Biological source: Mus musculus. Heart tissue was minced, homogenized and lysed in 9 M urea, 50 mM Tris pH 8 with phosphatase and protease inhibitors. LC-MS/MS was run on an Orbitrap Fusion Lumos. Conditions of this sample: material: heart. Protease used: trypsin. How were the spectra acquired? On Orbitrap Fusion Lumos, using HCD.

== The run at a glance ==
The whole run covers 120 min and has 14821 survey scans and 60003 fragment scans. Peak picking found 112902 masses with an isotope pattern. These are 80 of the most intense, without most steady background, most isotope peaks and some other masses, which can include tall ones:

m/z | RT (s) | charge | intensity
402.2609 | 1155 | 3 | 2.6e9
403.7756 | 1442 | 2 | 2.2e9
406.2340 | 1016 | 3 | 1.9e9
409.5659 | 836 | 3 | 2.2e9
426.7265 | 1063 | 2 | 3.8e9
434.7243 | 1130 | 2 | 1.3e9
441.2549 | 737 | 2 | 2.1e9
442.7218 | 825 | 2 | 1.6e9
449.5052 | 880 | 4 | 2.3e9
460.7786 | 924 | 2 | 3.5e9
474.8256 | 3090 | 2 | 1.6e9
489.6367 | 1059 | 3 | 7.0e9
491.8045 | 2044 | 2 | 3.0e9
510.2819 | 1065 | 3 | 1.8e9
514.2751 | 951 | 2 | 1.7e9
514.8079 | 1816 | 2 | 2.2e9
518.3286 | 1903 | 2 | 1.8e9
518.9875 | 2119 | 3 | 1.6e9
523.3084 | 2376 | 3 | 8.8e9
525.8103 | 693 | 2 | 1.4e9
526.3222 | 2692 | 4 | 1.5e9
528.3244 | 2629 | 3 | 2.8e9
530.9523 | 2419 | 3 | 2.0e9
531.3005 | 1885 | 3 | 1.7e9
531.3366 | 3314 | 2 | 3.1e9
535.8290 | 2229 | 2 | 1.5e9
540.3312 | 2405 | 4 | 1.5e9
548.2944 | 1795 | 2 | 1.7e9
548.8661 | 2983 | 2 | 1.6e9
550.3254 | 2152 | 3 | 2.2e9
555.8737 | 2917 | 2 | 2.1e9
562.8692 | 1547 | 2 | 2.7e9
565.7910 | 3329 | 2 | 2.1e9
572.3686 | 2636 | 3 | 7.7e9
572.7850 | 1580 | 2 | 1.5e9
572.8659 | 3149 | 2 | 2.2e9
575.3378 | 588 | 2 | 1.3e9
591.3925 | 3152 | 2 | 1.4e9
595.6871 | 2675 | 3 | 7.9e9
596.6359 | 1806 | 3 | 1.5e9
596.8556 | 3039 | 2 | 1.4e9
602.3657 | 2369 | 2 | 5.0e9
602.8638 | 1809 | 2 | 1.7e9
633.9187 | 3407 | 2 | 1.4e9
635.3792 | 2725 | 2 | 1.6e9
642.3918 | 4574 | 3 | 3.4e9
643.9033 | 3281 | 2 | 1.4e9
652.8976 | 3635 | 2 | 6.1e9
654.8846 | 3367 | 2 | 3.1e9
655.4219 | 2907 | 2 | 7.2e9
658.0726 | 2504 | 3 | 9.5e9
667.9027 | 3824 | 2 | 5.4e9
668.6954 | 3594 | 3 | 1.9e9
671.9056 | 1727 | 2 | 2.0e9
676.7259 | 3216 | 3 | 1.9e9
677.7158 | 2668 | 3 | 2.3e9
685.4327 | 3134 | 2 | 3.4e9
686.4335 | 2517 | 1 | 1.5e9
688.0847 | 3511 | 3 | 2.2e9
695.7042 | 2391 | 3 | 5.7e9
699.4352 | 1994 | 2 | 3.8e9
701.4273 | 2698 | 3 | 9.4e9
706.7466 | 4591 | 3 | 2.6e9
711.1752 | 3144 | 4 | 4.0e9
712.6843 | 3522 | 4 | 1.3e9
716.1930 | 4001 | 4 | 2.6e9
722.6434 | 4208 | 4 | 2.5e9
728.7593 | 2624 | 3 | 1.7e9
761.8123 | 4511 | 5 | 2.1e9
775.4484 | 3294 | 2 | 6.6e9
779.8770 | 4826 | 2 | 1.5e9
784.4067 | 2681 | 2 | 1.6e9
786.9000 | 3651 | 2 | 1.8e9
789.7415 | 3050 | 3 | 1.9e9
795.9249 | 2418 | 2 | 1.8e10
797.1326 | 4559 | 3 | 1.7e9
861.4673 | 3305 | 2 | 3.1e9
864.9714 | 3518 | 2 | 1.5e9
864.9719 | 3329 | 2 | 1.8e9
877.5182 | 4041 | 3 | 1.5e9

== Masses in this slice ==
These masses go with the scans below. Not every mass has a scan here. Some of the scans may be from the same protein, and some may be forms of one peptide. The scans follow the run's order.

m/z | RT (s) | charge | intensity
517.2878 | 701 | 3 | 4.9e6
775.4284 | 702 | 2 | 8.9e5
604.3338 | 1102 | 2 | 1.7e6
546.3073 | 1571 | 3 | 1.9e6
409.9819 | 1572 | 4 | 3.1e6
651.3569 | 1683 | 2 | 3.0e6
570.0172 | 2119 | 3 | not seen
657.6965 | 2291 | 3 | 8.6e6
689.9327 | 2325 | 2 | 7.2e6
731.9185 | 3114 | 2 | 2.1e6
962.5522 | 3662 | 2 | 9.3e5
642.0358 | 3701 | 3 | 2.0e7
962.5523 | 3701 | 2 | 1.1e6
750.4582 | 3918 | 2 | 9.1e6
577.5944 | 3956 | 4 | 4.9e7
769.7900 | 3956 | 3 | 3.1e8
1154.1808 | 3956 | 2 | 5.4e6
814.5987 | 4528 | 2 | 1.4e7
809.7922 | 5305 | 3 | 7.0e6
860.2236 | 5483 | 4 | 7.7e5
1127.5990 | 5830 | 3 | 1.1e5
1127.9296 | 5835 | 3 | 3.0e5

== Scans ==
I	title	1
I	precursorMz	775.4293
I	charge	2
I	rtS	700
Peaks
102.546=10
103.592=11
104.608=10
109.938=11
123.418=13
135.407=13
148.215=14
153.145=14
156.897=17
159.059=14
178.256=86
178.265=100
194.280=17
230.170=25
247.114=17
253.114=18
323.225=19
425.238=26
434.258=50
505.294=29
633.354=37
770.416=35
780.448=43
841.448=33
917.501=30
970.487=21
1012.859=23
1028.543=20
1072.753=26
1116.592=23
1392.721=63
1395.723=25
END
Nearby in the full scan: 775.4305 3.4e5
Interpretation: [TMTpro]-EAQHAEEK[TMTpro]
Confidence in the match: 99%
Runners-up: none in contention
Source protein: Protein bicaudal D homolog 2 (Bicd2, Q921C5)
Peaks accounted for: 780.448 y4, 917.501 y5, 1116.592 y7, 434.258 b1, 505.294 b2, 633.354 b3, 770.416 b4, 841.448 b5, 970.487 b6, 1028.543 y6-NH3

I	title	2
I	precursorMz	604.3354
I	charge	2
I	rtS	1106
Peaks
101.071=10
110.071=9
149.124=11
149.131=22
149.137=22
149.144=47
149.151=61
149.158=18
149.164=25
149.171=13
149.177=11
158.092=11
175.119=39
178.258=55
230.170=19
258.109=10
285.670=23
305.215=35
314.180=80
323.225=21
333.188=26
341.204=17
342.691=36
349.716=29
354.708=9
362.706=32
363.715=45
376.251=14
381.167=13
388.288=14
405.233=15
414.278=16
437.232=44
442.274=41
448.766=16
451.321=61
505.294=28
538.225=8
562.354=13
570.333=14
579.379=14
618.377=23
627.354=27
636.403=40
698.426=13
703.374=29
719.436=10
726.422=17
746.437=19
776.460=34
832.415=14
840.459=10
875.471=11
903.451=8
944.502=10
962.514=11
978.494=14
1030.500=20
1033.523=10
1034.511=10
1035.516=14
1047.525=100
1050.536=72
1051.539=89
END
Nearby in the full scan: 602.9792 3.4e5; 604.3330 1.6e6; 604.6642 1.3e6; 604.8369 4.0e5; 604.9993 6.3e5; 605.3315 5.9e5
Interpretation: [TMTpro]-AELQESAR
Confidence in the match: 90%
Runners-up: none in contention
Source protein: Apolipoprotein A-I (Apoa1, Q00623)
Peaks accounted for: 175.119 y1, 333.188 y3, 703.374 y6, 832.415 y7, 376.251 b1, 505.294 b2, 618.377 b3, 746.437 b4, 875.471 b5, 962.514 b6, 158.092 y1-NH3, 944.502 b6-H2O, 101.071 imm(Q), 305.215 cleaved tag

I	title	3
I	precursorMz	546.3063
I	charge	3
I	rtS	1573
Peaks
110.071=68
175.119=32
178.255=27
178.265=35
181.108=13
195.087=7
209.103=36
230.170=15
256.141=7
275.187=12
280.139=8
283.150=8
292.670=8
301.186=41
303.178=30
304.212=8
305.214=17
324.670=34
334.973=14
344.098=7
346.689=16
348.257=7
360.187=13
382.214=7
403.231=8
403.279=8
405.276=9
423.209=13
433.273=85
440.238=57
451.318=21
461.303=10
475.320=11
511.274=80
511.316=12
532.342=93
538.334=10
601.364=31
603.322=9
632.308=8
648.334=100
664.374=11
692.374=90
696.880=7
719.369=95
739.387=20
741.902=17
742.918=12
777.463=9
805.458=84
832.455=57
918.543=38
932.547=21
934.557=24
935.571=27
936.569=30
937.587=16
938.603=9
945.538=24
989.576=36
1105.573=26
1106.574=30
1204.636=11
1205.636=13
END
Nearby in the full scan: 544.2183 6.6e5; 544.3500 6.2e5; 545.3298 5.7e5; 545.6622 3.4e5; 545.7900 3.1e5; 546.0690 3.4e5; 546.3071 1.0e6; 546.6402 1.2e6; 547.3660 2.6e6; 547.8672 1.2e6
Interpretation: [TMTpro]-QVC[Carbamidomethyl]LLAHAHGAR
Confidence in the match: 99%
Runners-up: none in contention
Source protein: L-threonine aldolase (Tha1, Q6XPS7)
Peaks accounted for: 175.119 y1, 303.178 y3, 440.238 y4, 511.274 y5, 256.141 y5²⁺, 648.334 y6, 324.670 y6²⁺, 719.369 y7, 360.187 y7²⁺, 832.455 y8, 945.538 y9, 1105.573 y10, 1204.636 y11, 433.273 b1, 532.342 b2, 692.374 b3, 805.458 b4, 918.543 b5, 989.576 b6, 423.209 y4-NH3, 405.276 a1, 664.374 a3, 777.463 a4, 181.108 int AH-CO, 195.087 int HG, 209.103 int AH, 280.139 int AHA, 110.071 imm(H), 305.214 cleaved tag, 1106.574 y10 M+1, 1205.636 y11 M+1

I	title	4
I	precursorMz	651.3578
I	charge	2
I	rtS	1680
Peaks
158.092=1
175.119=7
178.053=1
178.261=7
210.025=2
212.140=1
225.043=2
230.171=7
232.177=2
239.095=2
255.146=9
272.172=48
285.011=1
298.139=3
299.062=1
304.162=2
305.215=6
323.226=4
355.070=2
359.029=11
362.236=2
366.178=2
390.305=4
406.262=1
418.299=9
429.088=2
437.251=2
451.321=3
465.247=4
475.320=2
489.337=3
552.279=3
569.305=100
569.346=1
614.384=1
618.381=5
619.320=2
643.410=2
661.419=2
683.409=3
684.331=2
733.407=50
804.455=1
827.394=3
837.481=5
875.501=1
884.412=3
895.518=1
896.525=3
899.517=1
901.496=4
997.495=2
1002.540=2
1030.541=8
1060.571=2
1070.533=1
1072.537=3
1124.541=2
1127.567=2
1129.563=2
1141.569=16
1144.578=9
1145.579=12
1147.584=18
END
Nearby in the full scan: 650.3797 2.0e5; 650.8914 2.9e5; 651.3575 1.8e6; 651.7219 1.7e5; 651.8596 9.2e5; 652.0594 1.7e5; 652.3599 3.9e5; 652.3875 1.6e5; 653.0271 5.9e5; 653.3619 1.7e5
Interpretation: [TMTpro]-LAEDPAEPR
Confidence in the match: 99%
Runners-up: none in contention
Source protein: ATP-sensitive inward rectifier potassium channel 11 (Kcnj11, Q61743)
Peaks accounted for: 175.119 y1, 272.172 y2, 569.305 y5, 684.331 y6, 884.412 y8, 418.299 b1, 489.337 b2, 618.381 b3, 733.407 b4, 901.496 b6, 1030.541 b7, 158.092 y1-NH3, 255.146 y2-NH3, 552.279 y5-NH3, 390.305 a1, 1002.540 a7, 298.139 int PAE, 305.215 cleaved tag

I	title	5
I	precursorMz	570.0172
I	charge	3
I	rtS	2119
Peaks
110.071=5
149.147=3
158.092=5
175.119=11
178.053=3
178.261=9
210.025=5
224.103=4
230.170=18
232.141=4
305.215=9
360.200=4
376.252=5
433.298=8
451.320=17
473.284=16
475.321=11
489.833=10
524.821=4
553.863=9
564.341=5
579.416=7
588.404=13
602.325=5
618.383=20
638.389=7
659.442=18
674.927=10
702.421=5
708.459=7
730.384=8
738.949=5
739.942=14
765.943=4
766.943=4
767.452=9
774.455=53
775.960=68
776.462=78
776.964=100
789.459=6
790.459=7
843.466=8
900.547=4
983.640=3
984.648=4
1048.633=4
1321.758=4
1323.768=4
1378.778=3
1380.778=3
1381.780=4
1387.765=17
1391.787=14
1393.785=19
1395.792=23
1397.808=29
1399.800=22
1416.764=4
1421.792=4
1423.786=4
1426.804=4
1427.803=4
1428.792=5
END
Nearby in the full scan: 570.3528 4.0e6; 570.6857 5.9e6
Interpretation: [TMTpro]-QK[TMTpro]LQELQGR
Confidence in the match: 99%
Runners-up: none in contention
Source protein: Apolipoprotein A-I (Apoa1, Q00623)
Peaks accounted for: 175.119 y1, 232.141 y2, 360.200 y3, 473.284 y4, 602.325 y5, 730.384 y6, 843.466 y7, 638.389 y8²⁺, 489.833 b3²⁺, 553.863 b4²⁺, 618.383 b5²⁺, 674.927 b6²⁺, 738.949 b7²⁺, 158.092 y1-NH3, 564.341 p-NH3³⁺, 305.215 cleaved tag

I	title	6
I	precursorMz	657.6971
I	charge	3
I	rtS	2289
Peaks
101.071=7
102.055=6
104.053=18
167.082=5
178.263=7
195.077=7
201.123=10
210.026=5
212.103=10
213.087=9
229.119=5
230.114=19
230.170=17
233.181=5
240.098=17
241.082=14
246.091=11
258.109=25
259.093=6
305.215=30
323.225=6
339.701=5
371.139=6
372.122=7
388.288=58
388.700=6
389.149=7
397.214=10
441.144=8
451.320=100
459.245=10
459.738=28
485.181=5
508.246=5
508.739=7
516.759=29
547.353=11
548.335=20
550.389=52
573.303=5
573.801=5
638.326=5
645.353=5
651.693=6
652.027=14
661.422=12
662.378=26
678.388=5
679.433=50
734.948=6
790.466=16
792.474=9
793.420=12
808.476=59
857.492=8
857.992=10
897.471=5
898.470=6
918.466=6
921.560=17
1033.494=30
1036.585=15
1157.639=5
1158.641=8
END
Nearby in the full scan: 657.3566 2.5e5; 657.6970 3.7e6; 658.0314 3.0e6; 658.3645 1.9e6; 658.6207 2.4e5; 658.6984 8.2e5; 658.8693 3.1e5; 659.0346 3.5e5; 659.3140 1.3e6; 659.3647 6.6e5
Interpretation: QEMNK[TMTpro]DLEEVK[TMTpro]
Confidence in the match: 99%
Runners-up: none in contention
Source protein: Apolipoprotein A-I (Apoa1, Q00623)
Peaks accounted for: 451.320 y1, 550.389 y2, 679.433 y3, 808.476 y4, 921.560 y5, 1036.585 y6, 734.948 y7²⁺, 857.492 y9²⁺, 258.109 b2, 389.149 b3, 661.422 y3-H2O, 790.466 y4-H2O, 240.098 b2-H2O, 241.082 b2-NH3, 371.139 b3-H2O, 372.122 b3-NH3, 485.181 b4-H2O, 918.466 b5-NH3, 459.245 b5-H2O²⁺, 459.738 b5-NH3²⁺, 1033.494 b6-NH3, 516.759 b6-H2O²⁺, 573.303 b7-H2O²⁺, 101.071 a1, 230.114 a2, 651.693 p-H2O³⁺, 652.027 p-NH3³⁺, 201.123 int DL-CO, 229.119 int DL, 246.091 int MN, 259.093 int EE, 547.353 int NK[TMTpro], 548.335 int K[TMTpro]D, 662.378 int NK[TMTpro]D, 793.420 int MNK[TMTpro]D, 102.055 imm(E), 104.053 imm(M), 305.215 cleaved tag, 573.801 b7-H2O²⁺ M+1, 857.992 y9²⁺ M+1

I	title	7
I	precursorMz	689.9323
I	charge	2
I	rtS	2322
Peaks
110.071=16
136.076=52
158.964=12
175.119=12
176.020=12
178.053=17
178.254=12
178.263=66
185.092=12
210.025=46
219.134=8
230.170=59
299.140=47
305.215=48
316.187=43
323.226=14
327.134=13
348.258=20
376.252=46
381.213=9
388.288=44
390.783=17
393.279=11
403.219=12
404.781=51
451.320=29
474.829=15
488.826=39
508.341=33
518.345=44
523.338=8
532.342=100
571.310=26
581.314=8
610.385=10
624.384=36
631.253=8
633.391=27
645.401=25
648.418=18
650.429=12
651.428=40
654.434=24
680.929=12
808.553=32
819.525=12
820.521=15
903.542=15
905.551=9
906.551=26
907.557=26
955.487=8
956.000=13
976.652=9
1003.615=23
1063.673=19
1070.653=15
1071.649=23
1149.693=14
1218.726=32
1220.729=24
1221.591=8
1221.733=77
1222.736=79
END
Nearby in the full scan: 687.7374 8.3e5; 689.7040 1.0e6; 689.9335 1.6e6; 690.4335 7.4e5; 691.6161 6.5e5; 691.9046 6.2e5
Interpretation: [TMTpro]-AK[TMTpro]PASPSL
Confidence in the match: 98%
Runners-up: none in contention
Source protein: Protein bicaudal D homolog 2 (Bicd2, Q921C5)
Peaks accounted for: 219.134 y2, 316.187 y3, 403.219 y4, 571.310 y6, 1003.615 y7, 376.252 b1, 808.553 b2, 976.652 b4, 488.826 b4²⁺, 1063.673 b5, 532.342 b5²⁺, 624.384 b7²⁺, 523.338 b5-H2O²⁺, 348.258 a1, 680.929 p-H2O²⁺, 305.215 cleaved tag

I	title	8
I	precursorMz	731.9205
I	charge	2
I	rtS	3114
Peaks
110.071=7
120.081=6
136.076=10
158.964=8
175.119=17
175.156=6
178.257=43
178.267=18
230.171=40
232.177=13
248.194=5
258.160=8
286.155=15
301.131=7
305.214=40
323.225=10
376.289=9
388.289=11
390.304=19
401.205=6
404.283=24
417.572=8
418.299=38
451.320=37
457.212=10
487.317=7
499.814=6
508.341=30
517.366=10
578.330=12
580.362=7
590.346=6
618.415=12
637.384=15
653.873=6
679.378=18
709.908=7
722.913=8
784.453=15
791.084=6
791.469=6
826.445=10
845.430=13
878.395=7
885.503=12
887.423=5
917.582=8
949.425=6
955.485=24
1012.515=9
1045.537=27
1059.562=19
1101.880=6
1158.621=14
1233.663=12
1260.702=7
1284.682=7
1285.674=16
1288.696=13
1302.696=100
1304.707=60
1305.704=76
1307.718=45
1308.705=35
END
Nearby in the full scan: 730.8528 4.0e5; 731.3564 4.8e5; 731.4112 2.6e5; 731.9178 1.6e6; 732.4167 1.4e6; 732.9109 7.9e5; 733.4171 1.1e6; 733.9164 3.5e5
Interpretation: [TMTpro]-IC[Carbamidomethyl]TFEGK[TMTpro]
Confidence in the match: 90%
Runners-up: none in contention
Source protein: EPM2A-interacting protein 1 (Epm2aip1, Q8VEH5)
Peaks accounted for: 451.320 y1, 508.341 y2, 637.384 y3, 784.453 y4, 885.503 y5, 1045.537 y6, 418.299 b1, 578.330 b2, 679.378 b3, 826.445 b4, 955.485 b5, 1012.515 b6, 390.304 a1, 722.913 p-H2O²⁺, 120.081 imm(F), 305.214 cleaved tag

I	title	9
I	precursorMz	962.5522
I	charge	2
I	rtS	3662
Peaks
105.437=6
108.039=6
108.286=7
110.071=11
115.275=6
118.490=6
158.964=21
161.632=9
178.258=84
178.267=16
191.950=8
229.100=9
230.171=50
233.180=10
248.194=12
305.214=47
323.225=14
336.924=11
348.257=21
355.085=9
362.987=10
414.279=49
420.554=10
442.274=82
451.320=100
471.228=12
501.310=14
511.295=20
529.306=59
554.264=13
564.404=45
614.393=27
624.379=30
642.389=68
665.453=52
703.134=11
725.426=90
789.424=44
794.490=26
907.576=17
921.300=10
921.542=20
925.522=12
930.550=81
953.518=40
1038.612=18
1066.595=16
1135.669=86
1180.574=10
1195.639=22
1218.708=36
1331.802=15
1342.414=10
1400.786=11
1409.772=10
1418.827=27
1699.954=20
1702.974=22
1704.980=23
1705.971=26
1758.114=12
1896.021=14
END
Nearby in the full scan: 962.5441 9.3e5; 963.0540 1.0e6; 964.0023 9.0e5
Interpretation: [TMTpro]-HSLM[Oxidation]PMLETLK[TMTpro]
Confidence in the match: 99%
Runners-up: none in contention
Source protein: Apolipoprotein A-I (Apoa1, Q00623)
Peaks accounted for: 451.320 y1, 564.404 y2, 665.453 y3, 794.490 y4, 907.576 y5, 1038.612 y6, 1135.669 y7, 442.274 b1, 529.306 b2, 642.389 b3, 789.424 b4, 1218.708 y8-CH4SO, 1418.827 y10-CH4SO, 511.295 b2-H2O, 624.379 b3-H2O, 725.426 b4-CH4SO, 953.518 b6-CH4SO, 1195.639 b8-CH4SO, 1409.772 b10-CH4SO, 414.279 a1, 501.310 a2, 614.393 a3, 930.550 p-CH4SO²⁺, 229.100 int PM, 471.228 int PMLE, 110.071 imm(H), 305.214 cleaved tag

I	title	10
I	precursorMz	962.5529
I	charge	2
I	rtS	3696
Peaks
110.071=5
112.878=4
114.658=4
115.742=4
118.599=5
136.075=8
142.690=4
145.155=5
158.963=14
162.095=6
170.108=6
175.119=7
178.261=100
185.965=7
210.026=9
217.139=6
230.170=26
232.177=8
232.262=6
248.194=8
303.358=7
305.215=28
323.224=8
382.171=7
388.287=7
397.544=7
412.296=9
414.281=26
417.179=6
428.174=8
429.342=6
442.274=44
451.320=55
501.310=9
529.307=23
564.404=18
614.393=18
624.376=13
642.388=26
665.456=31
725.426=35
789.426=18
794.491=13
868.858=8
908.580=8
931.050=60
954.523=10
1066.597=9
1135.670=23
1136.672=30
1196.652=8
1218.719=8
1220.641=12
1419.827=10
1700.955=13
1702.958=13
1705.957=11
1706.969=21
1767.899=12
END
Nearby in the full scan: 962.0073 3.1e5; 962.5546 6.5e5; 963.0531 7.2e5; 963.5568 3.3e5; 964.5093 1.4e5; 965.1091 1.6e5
The same precursor as scan 9. The peaks in common include that scan's b2, b3, b4, y1, y2, y3, y4 and y7.
Interpretation: [TMTpro]-HSLM[Oxidation]PMLETLK[TMTpro]
Confidence in the match: 99%
Runners-up: none in contention
Source protein: Apolipoprotein A-I (Apoa1, Q00623)
Peaks accounted for: 451.320 y1, 564.404 y2, 665.456 y3, 794.491 y4, 1135.670 y7, 442.274 b1, 529.307 b2, 642.388 b3, 789.426 b4, 624.376 b3-H2O, 725.426 b4-CH4SO, 414.281 a1, 501.310 a2, 614.393 a3, 110.071 imm(H), 305.215 cleaved tag, 1136.672 y7 M+1

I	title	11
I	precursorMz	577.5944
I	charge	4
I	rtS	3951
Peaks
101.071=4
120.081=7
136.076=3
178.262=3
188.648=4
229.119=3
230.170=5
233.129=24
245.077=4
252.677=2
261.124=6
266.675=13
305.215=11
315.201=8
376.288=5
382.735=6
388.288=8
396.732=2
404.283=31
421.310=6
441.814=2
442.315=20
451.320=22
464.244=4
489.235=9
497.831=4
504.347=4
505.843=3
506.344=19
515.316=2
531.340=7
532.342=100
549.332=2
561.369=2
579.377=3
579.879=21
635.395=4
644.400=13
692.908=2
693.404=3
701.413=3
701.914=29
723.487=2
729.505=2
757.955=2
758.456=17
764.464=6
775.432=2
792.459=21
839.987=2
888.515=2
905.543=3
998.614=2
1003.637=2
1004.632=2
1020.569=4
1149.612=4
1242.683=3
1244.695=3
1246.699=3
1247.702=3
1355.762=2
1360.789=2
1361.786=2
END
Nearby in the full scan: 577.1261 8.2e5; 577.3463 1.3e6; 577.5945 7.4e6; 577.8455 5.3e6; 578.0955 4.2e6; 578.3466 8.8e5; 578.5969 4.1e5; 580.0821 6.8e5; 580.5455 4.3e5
Interpretation: [TMTpro]-VQPYLDEFQK[TMTpro]K[TMTpro]
Confidence in the match: 99%
Runners-up: none in contention
Source protein: Apolipoprotein A-I (Apoa1, Q00623)
Peaks accounted for: 451.320 y1, 442.315 y2²⁺, 506.344 y3²⁺, 579.879 y4²⁺, 644.400 y5²⁺, 701.914 y6²⁺, 758.456 y7²⁺, 839.987 y8²⁺, 888.515 y9²⁺, 404.283 b1, 532.342 b2, 792.459 b4, 905.543 b5, 1020.569 b6, 1149.612 b7, 497.831 y3-NH3²⁺, 635.395 y5-H2O²⁺, 692.908 y6-H2O²⁺, 693.404 y6-NH3²⁺, 515.316 b2-NH3, 775.432 b4-NH3, 376.288 a1, 504.347 a2, 764.464 a4, 229.119 int LD, 233.129 int PY-CO, 245.077 int DE, 261.124 int PY, 489.235 int PYLD, 561.369 int QK[TMTpro], 101.071 imm(Q), 120.081 imm(F), 136.076 imm(Y), 305.215 cleaved tag

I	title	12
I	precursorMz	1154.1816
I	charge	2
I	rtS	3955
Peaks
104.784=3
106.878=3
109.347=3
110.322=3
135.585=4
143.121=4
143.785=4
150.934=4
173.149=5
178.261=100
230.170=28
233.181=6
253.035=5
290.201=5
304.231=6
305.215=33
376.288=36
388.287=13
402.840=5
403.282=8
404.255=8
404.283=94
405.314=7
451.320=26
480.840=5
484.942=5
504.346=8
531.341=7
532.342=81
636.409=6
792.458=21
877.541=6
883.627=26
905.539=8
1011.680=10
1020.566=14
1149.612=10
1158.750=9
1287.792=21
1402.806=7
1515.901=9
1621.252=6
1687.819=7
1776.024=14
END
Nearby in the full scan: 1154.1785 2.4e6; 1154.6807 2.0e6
Same neutral mass as scan 11, at another charge and at about the same time. Shared peaks include scan 11's b1, b2, b4, b5, b6, b7 and y1.
Interpretation: [TMTpro]-VQPYLDEFQK[TMTpro]K[TMTpro]
Confidence in the match: 99%
Runners-up: none in contention
Source protein: Apolipoprotein A-I (Apoa1, Q00623)
Peaks accounted for: 451.320 y1, 883.627 y2, 1011.680 y3, 1158.750 y4, 1287.792 y5, 1515.901 y7, 1776.024 y9, 404.283 b1, 532.342 b2, 792.458 b4, 905.539 b5, 1020.566 b6, 1149.612 b7, 376.288 a1, 504.346 a2, 877.541 a5, 305.215 cleaved tag

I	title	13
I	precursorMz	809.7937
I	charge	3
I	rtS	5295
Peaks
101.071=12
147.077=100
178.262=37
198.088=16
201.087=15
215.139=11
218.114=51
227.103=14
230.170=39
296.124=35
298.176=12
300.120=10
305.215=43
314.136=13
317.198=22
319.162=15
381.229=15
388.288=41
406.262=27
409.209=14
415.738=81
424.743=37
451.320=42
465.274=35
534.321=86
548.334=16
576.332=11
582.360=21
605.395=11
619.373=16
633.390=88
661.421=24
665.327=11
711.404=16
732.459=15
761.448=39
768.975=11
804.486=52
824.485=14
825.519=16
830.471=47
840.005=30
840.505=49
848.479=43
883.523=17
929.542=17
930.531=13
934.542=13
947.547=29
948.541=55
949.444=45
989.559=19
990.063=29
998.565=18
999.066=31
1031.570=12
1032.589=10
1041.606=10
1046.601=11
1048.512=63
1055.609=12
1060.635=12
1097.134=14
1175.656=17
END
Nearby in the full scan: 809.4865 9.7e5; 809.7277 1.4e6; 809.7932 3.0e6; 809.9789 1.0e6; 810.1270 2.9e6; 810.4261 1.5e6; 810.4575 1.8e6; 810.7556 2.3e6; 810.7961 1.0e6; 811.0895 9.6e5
Interpretation: [TMTpro]-TQVQSVIDK[TMTpro]ASETLTAQ
Confidence in the match: 99%
Runners-up: none in contention
Source protein: Apolipoprotein A-I (Apoa1, Q00623)
Peaks accounted for: 147.077 y1, 218.114 y2, 319.162 y3, 406.262 b1, 534.321 b2, 633.390 b3, 761.448 b4, 848.479 b5, 947.547 b6, 1060.635 b7, 1175.656 b8, 804.486 b9²⁺, 840.005 b10²⁺, 883.523 b11²⁺, 998.565 b13²⁺, 201.087 y2-NH3, 830.471 b5-H2O, 929.542 b6-H2O, 930.531 b6-NH3, 989.559 b13-H2O²⁺, 1046.601 b14-NH3²⁺, 605.395 a3, 215.139 int TL, 548.334 int DK[TMTpro], 619.373 int DK[TMTpro]A, 661.421 int IDK[TMTpro], 732.459 int IDK[TMTpro]A, 101.071 imm(Q), 305.215 cleaved tag, 840.505 b10²⁺ M+1, 990.063 b13-H2O²⁺ M+1, 999.066 b13²⁺ M+1
Another precursor seems to contribute: [TMTpro]-EVEGDDVPESIMLEMK[TMTpro], 3+, precursor 810.42. Ions: 451.320 y1, 582.360 y2, 711.404 y3, 824.485 y4, 949.444 b6, 1048.512 b7

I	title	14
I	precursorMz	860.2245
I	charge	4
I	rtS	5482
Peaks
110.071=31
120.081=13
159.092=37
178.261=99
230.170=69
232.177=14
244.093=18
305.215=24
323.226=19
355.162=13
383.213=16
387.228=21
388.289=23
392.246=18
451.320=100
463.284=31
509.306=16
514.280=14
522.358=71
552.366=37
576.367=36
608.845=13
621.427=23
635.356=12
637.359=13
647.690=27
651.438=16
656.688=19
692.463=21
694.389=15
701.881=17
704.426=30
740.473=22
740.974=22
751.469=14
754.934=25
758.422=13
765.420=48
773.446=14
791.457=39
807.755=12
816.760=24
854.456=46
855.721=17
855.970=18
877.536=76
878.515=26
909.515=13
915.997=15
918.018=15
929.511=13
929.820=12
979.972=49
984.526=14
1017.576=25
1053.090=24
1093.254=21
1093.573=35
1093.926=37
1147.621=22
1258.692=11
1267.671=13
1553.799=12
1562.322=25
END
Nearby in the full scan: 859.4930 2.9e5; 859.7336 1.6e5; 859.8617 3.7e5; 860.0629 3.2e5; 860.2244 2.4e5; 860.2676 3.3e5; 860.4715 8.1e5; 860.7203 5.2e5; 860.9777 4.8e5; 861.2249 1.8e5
Interpretation: [TMTpro]-SALQSINEWASQTTDGK[TMTpro]LPEVTK[TMTpro] plus a sodium ion in place of a proton (+21.982 Da), site not determined
Confidence in the match: 90%
Runners-up: none in contention
Source protein: Serpin H1 (Serpinh1, P19324)
Peaks accounted for: 451.320 y1, 552.366 y2, 651.438 y3, 877.536 y5, 740.473 y8²⁺, 1017.576 y13²⁺, 1053.090 y14²⁺, 1267.671 y17²⁺, 392.246 b1, 463.284 b2, 576.367 b3, 704.426 b4, 791.457 b5, 1147.621 b8, 773.446 b5-H2O, 855.721 p-H2O⁴⁺, 855.970 p-NH3⁴⁺, 159.092 imm(W), 305.215 cleaved tag, 740.974 y8²⁺ M+1

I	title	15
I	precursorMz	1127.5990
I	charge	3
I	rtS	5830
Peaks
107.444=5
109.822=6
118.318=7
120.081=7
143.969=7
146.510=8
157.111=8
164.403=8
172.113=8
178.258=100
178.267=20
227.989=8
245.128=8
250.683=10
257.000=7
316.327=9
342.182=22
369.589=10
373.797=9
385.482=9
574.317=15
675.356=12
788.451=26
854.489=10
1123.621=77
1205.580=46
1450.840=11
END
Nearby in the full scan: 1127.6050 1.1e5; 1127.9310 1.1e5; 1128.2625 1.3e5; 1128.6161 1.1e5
Interpretation: [TMTpro]-GPDTIC[Carbamidomethyl]QEPPFPTWTLLPTAHSQTLLR
Confidence in the match: 90%
Runners-up: none in contention
Source protein: Adhesion G protein-coupled receptor E5 (Adgre5, Q9Z0M6)
Peaks accounted for: 854.489 y7, 1123.621 y10, 1450.840 y13, 574.317 b3, 675.356 b4, 788.451 b5, 1205.580 b8, 245.128 int PF, 342.182 int PPF, 120.081 imm(F)

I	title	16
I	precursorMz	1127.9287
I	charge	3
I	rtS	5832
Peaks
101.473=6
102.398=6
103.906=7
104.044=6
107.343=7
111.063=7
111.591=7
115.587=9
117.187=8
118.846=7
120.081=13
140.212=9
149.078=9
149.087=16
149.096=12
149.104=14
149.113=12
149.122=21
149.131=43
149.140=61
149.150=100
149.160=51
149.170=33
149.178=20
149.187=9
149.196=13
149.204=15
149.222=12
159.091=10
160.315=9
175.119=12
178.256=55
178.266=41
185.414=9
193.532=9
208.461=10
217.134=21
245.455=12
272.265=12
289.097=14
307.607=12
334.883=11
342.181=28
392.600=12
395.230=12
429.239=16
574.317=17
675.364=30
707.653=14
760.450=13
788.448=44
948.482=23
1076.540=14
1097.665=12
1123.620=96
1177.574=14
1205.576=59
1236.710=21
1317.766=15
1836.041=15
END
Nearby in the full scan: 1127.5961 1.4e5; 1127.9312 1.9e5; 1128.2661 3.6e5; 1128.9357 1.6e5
Interpretation: [TMTpro]-GPDTIC[Carbamidomethyl]QEPPFPTWTLLPTAHSQTLLR via the M+1 peak
Confidence in the match: 90%
Runners-up: none in contention
Source protein: Adhesion G protein-coupled receptor E5 (Adgre5, Q9Z0M6)
Peaks accounted for: 175.119 y1, 1123.620 y10, 1236.710 y11, 574.317 b3, 675.364 b4, 788.448 b5, 948.482 b6, 1076.540 b7, 1205.576 b8, 760.450 a5, 342.181 int PPF, 120.081 imm(F), 159.091 imm(W)

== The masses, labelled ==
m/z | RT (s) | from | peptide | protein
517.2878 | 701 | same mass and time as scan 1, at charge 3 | [TMTpro]-EAQHAEEK[TMTpro] | Bicd2
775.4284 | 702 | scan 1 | [TMTpro]-EAQHAEEK[TMTpro] | Bicd2
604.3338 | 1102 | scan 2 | [TMTpro]-AELQESAR | Apoa1
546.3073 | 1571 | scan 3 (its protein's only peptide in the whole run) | [TMTpro]-QVC[Carbamidomethyl]LLAHAHGAR | Tha1 (rests on one peptide)
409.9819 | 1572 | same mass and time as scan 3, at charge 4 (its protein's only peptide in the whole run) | [TMTpro]-QVC[Carbamidomethyl]LLAHAHGAR | Tha1 (rests on one peptide)
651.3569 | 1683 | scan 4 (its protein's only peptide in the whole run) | [TMTpro]-LAEDPAEPR | Kcnj11 (rests on one peptide)
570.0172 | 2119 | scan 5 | [TMTpro]-QK[TMTpro]LQELQGR | Apoa1
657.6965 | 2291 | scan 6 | QEMNK[TMTpro]DLEEVK[TMTpro] | Apoa1
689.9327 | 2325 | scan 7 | [TMTpro]-AK[TMTpro]PASPSL | Bicd2
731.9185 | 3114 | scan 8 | [TMTpro]-IC[Carbamidomethyl]TFEGK[TMTpro] | Epm2aip1
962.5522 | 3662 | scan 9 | [TMTpro]-HSLM[Oxidation]PMLETLK[TMTpro] | Apoa1
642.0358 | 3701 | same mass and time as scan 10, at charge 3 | [TMTpro]-HSLM[Oxidation]PMLETLK[TMTpro] | Apoa1
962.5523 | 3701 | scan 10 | [TMTpro]-HSLM[Oxidation]PMLETLK[TMTpro] | Apoa1
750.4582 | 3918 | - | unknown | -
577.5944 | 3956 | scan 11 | [TMTpro]-VQPYLDEFQK[TMTpro]K[TMTpro] | Apoa1
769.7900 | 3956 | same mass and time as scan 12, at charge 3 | [TMTpro]-VQPYLDEFQK[TMTpro]K[TMTpro] | Apoa1
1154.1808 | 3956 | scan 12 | [TMTpro]-VQPYLDEFQK[TMTpro]K[TMTpro] | Apoa1
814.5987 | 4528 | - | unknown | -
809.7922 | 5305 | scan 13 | [TMTpro]-TQVQSVIDK[TMTpro]ASETLTAQ | Apoa1
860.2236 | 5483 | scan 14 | [TMTpro]-SALQSINEWASQTTDGK[TMTpro]LPEVTK[TMTpro], carrying a sodium ion in place of a proton (+21.982 Da) at an undetermined site | Serpinh1
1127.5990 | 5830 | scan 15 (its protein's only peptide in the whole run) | [TMTpro]-GPDTIC[Carbamidomethyl]QEPPFPTWTLLPTAHSQTLLR | Adgre5 (rests on one peptide)
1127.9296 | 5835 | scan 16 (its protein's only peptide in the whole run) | [TMTpro]-GPDTIC[Carbamidomethyl]QEPPFPTWTLLPTAHSQTLLR via the M+1 peak | Adgre5 (rests on one peptide)

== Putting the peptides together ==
- Scans 1 and 7: 2 peptides of Protein bicaudal D homolog 2 (Bicd2, Q921C5). These scans cover residues 466-473 and 813-820 of its 820 residues.
- Scans 2, 5, 6, 9, 10, 11, 12 and 13: 6 peptides of Apolipoprotein A-I (Apoa1, Q00623). These scans cover residues 107-117, 120-130, 147-163 and 237-264 of its 264 residues.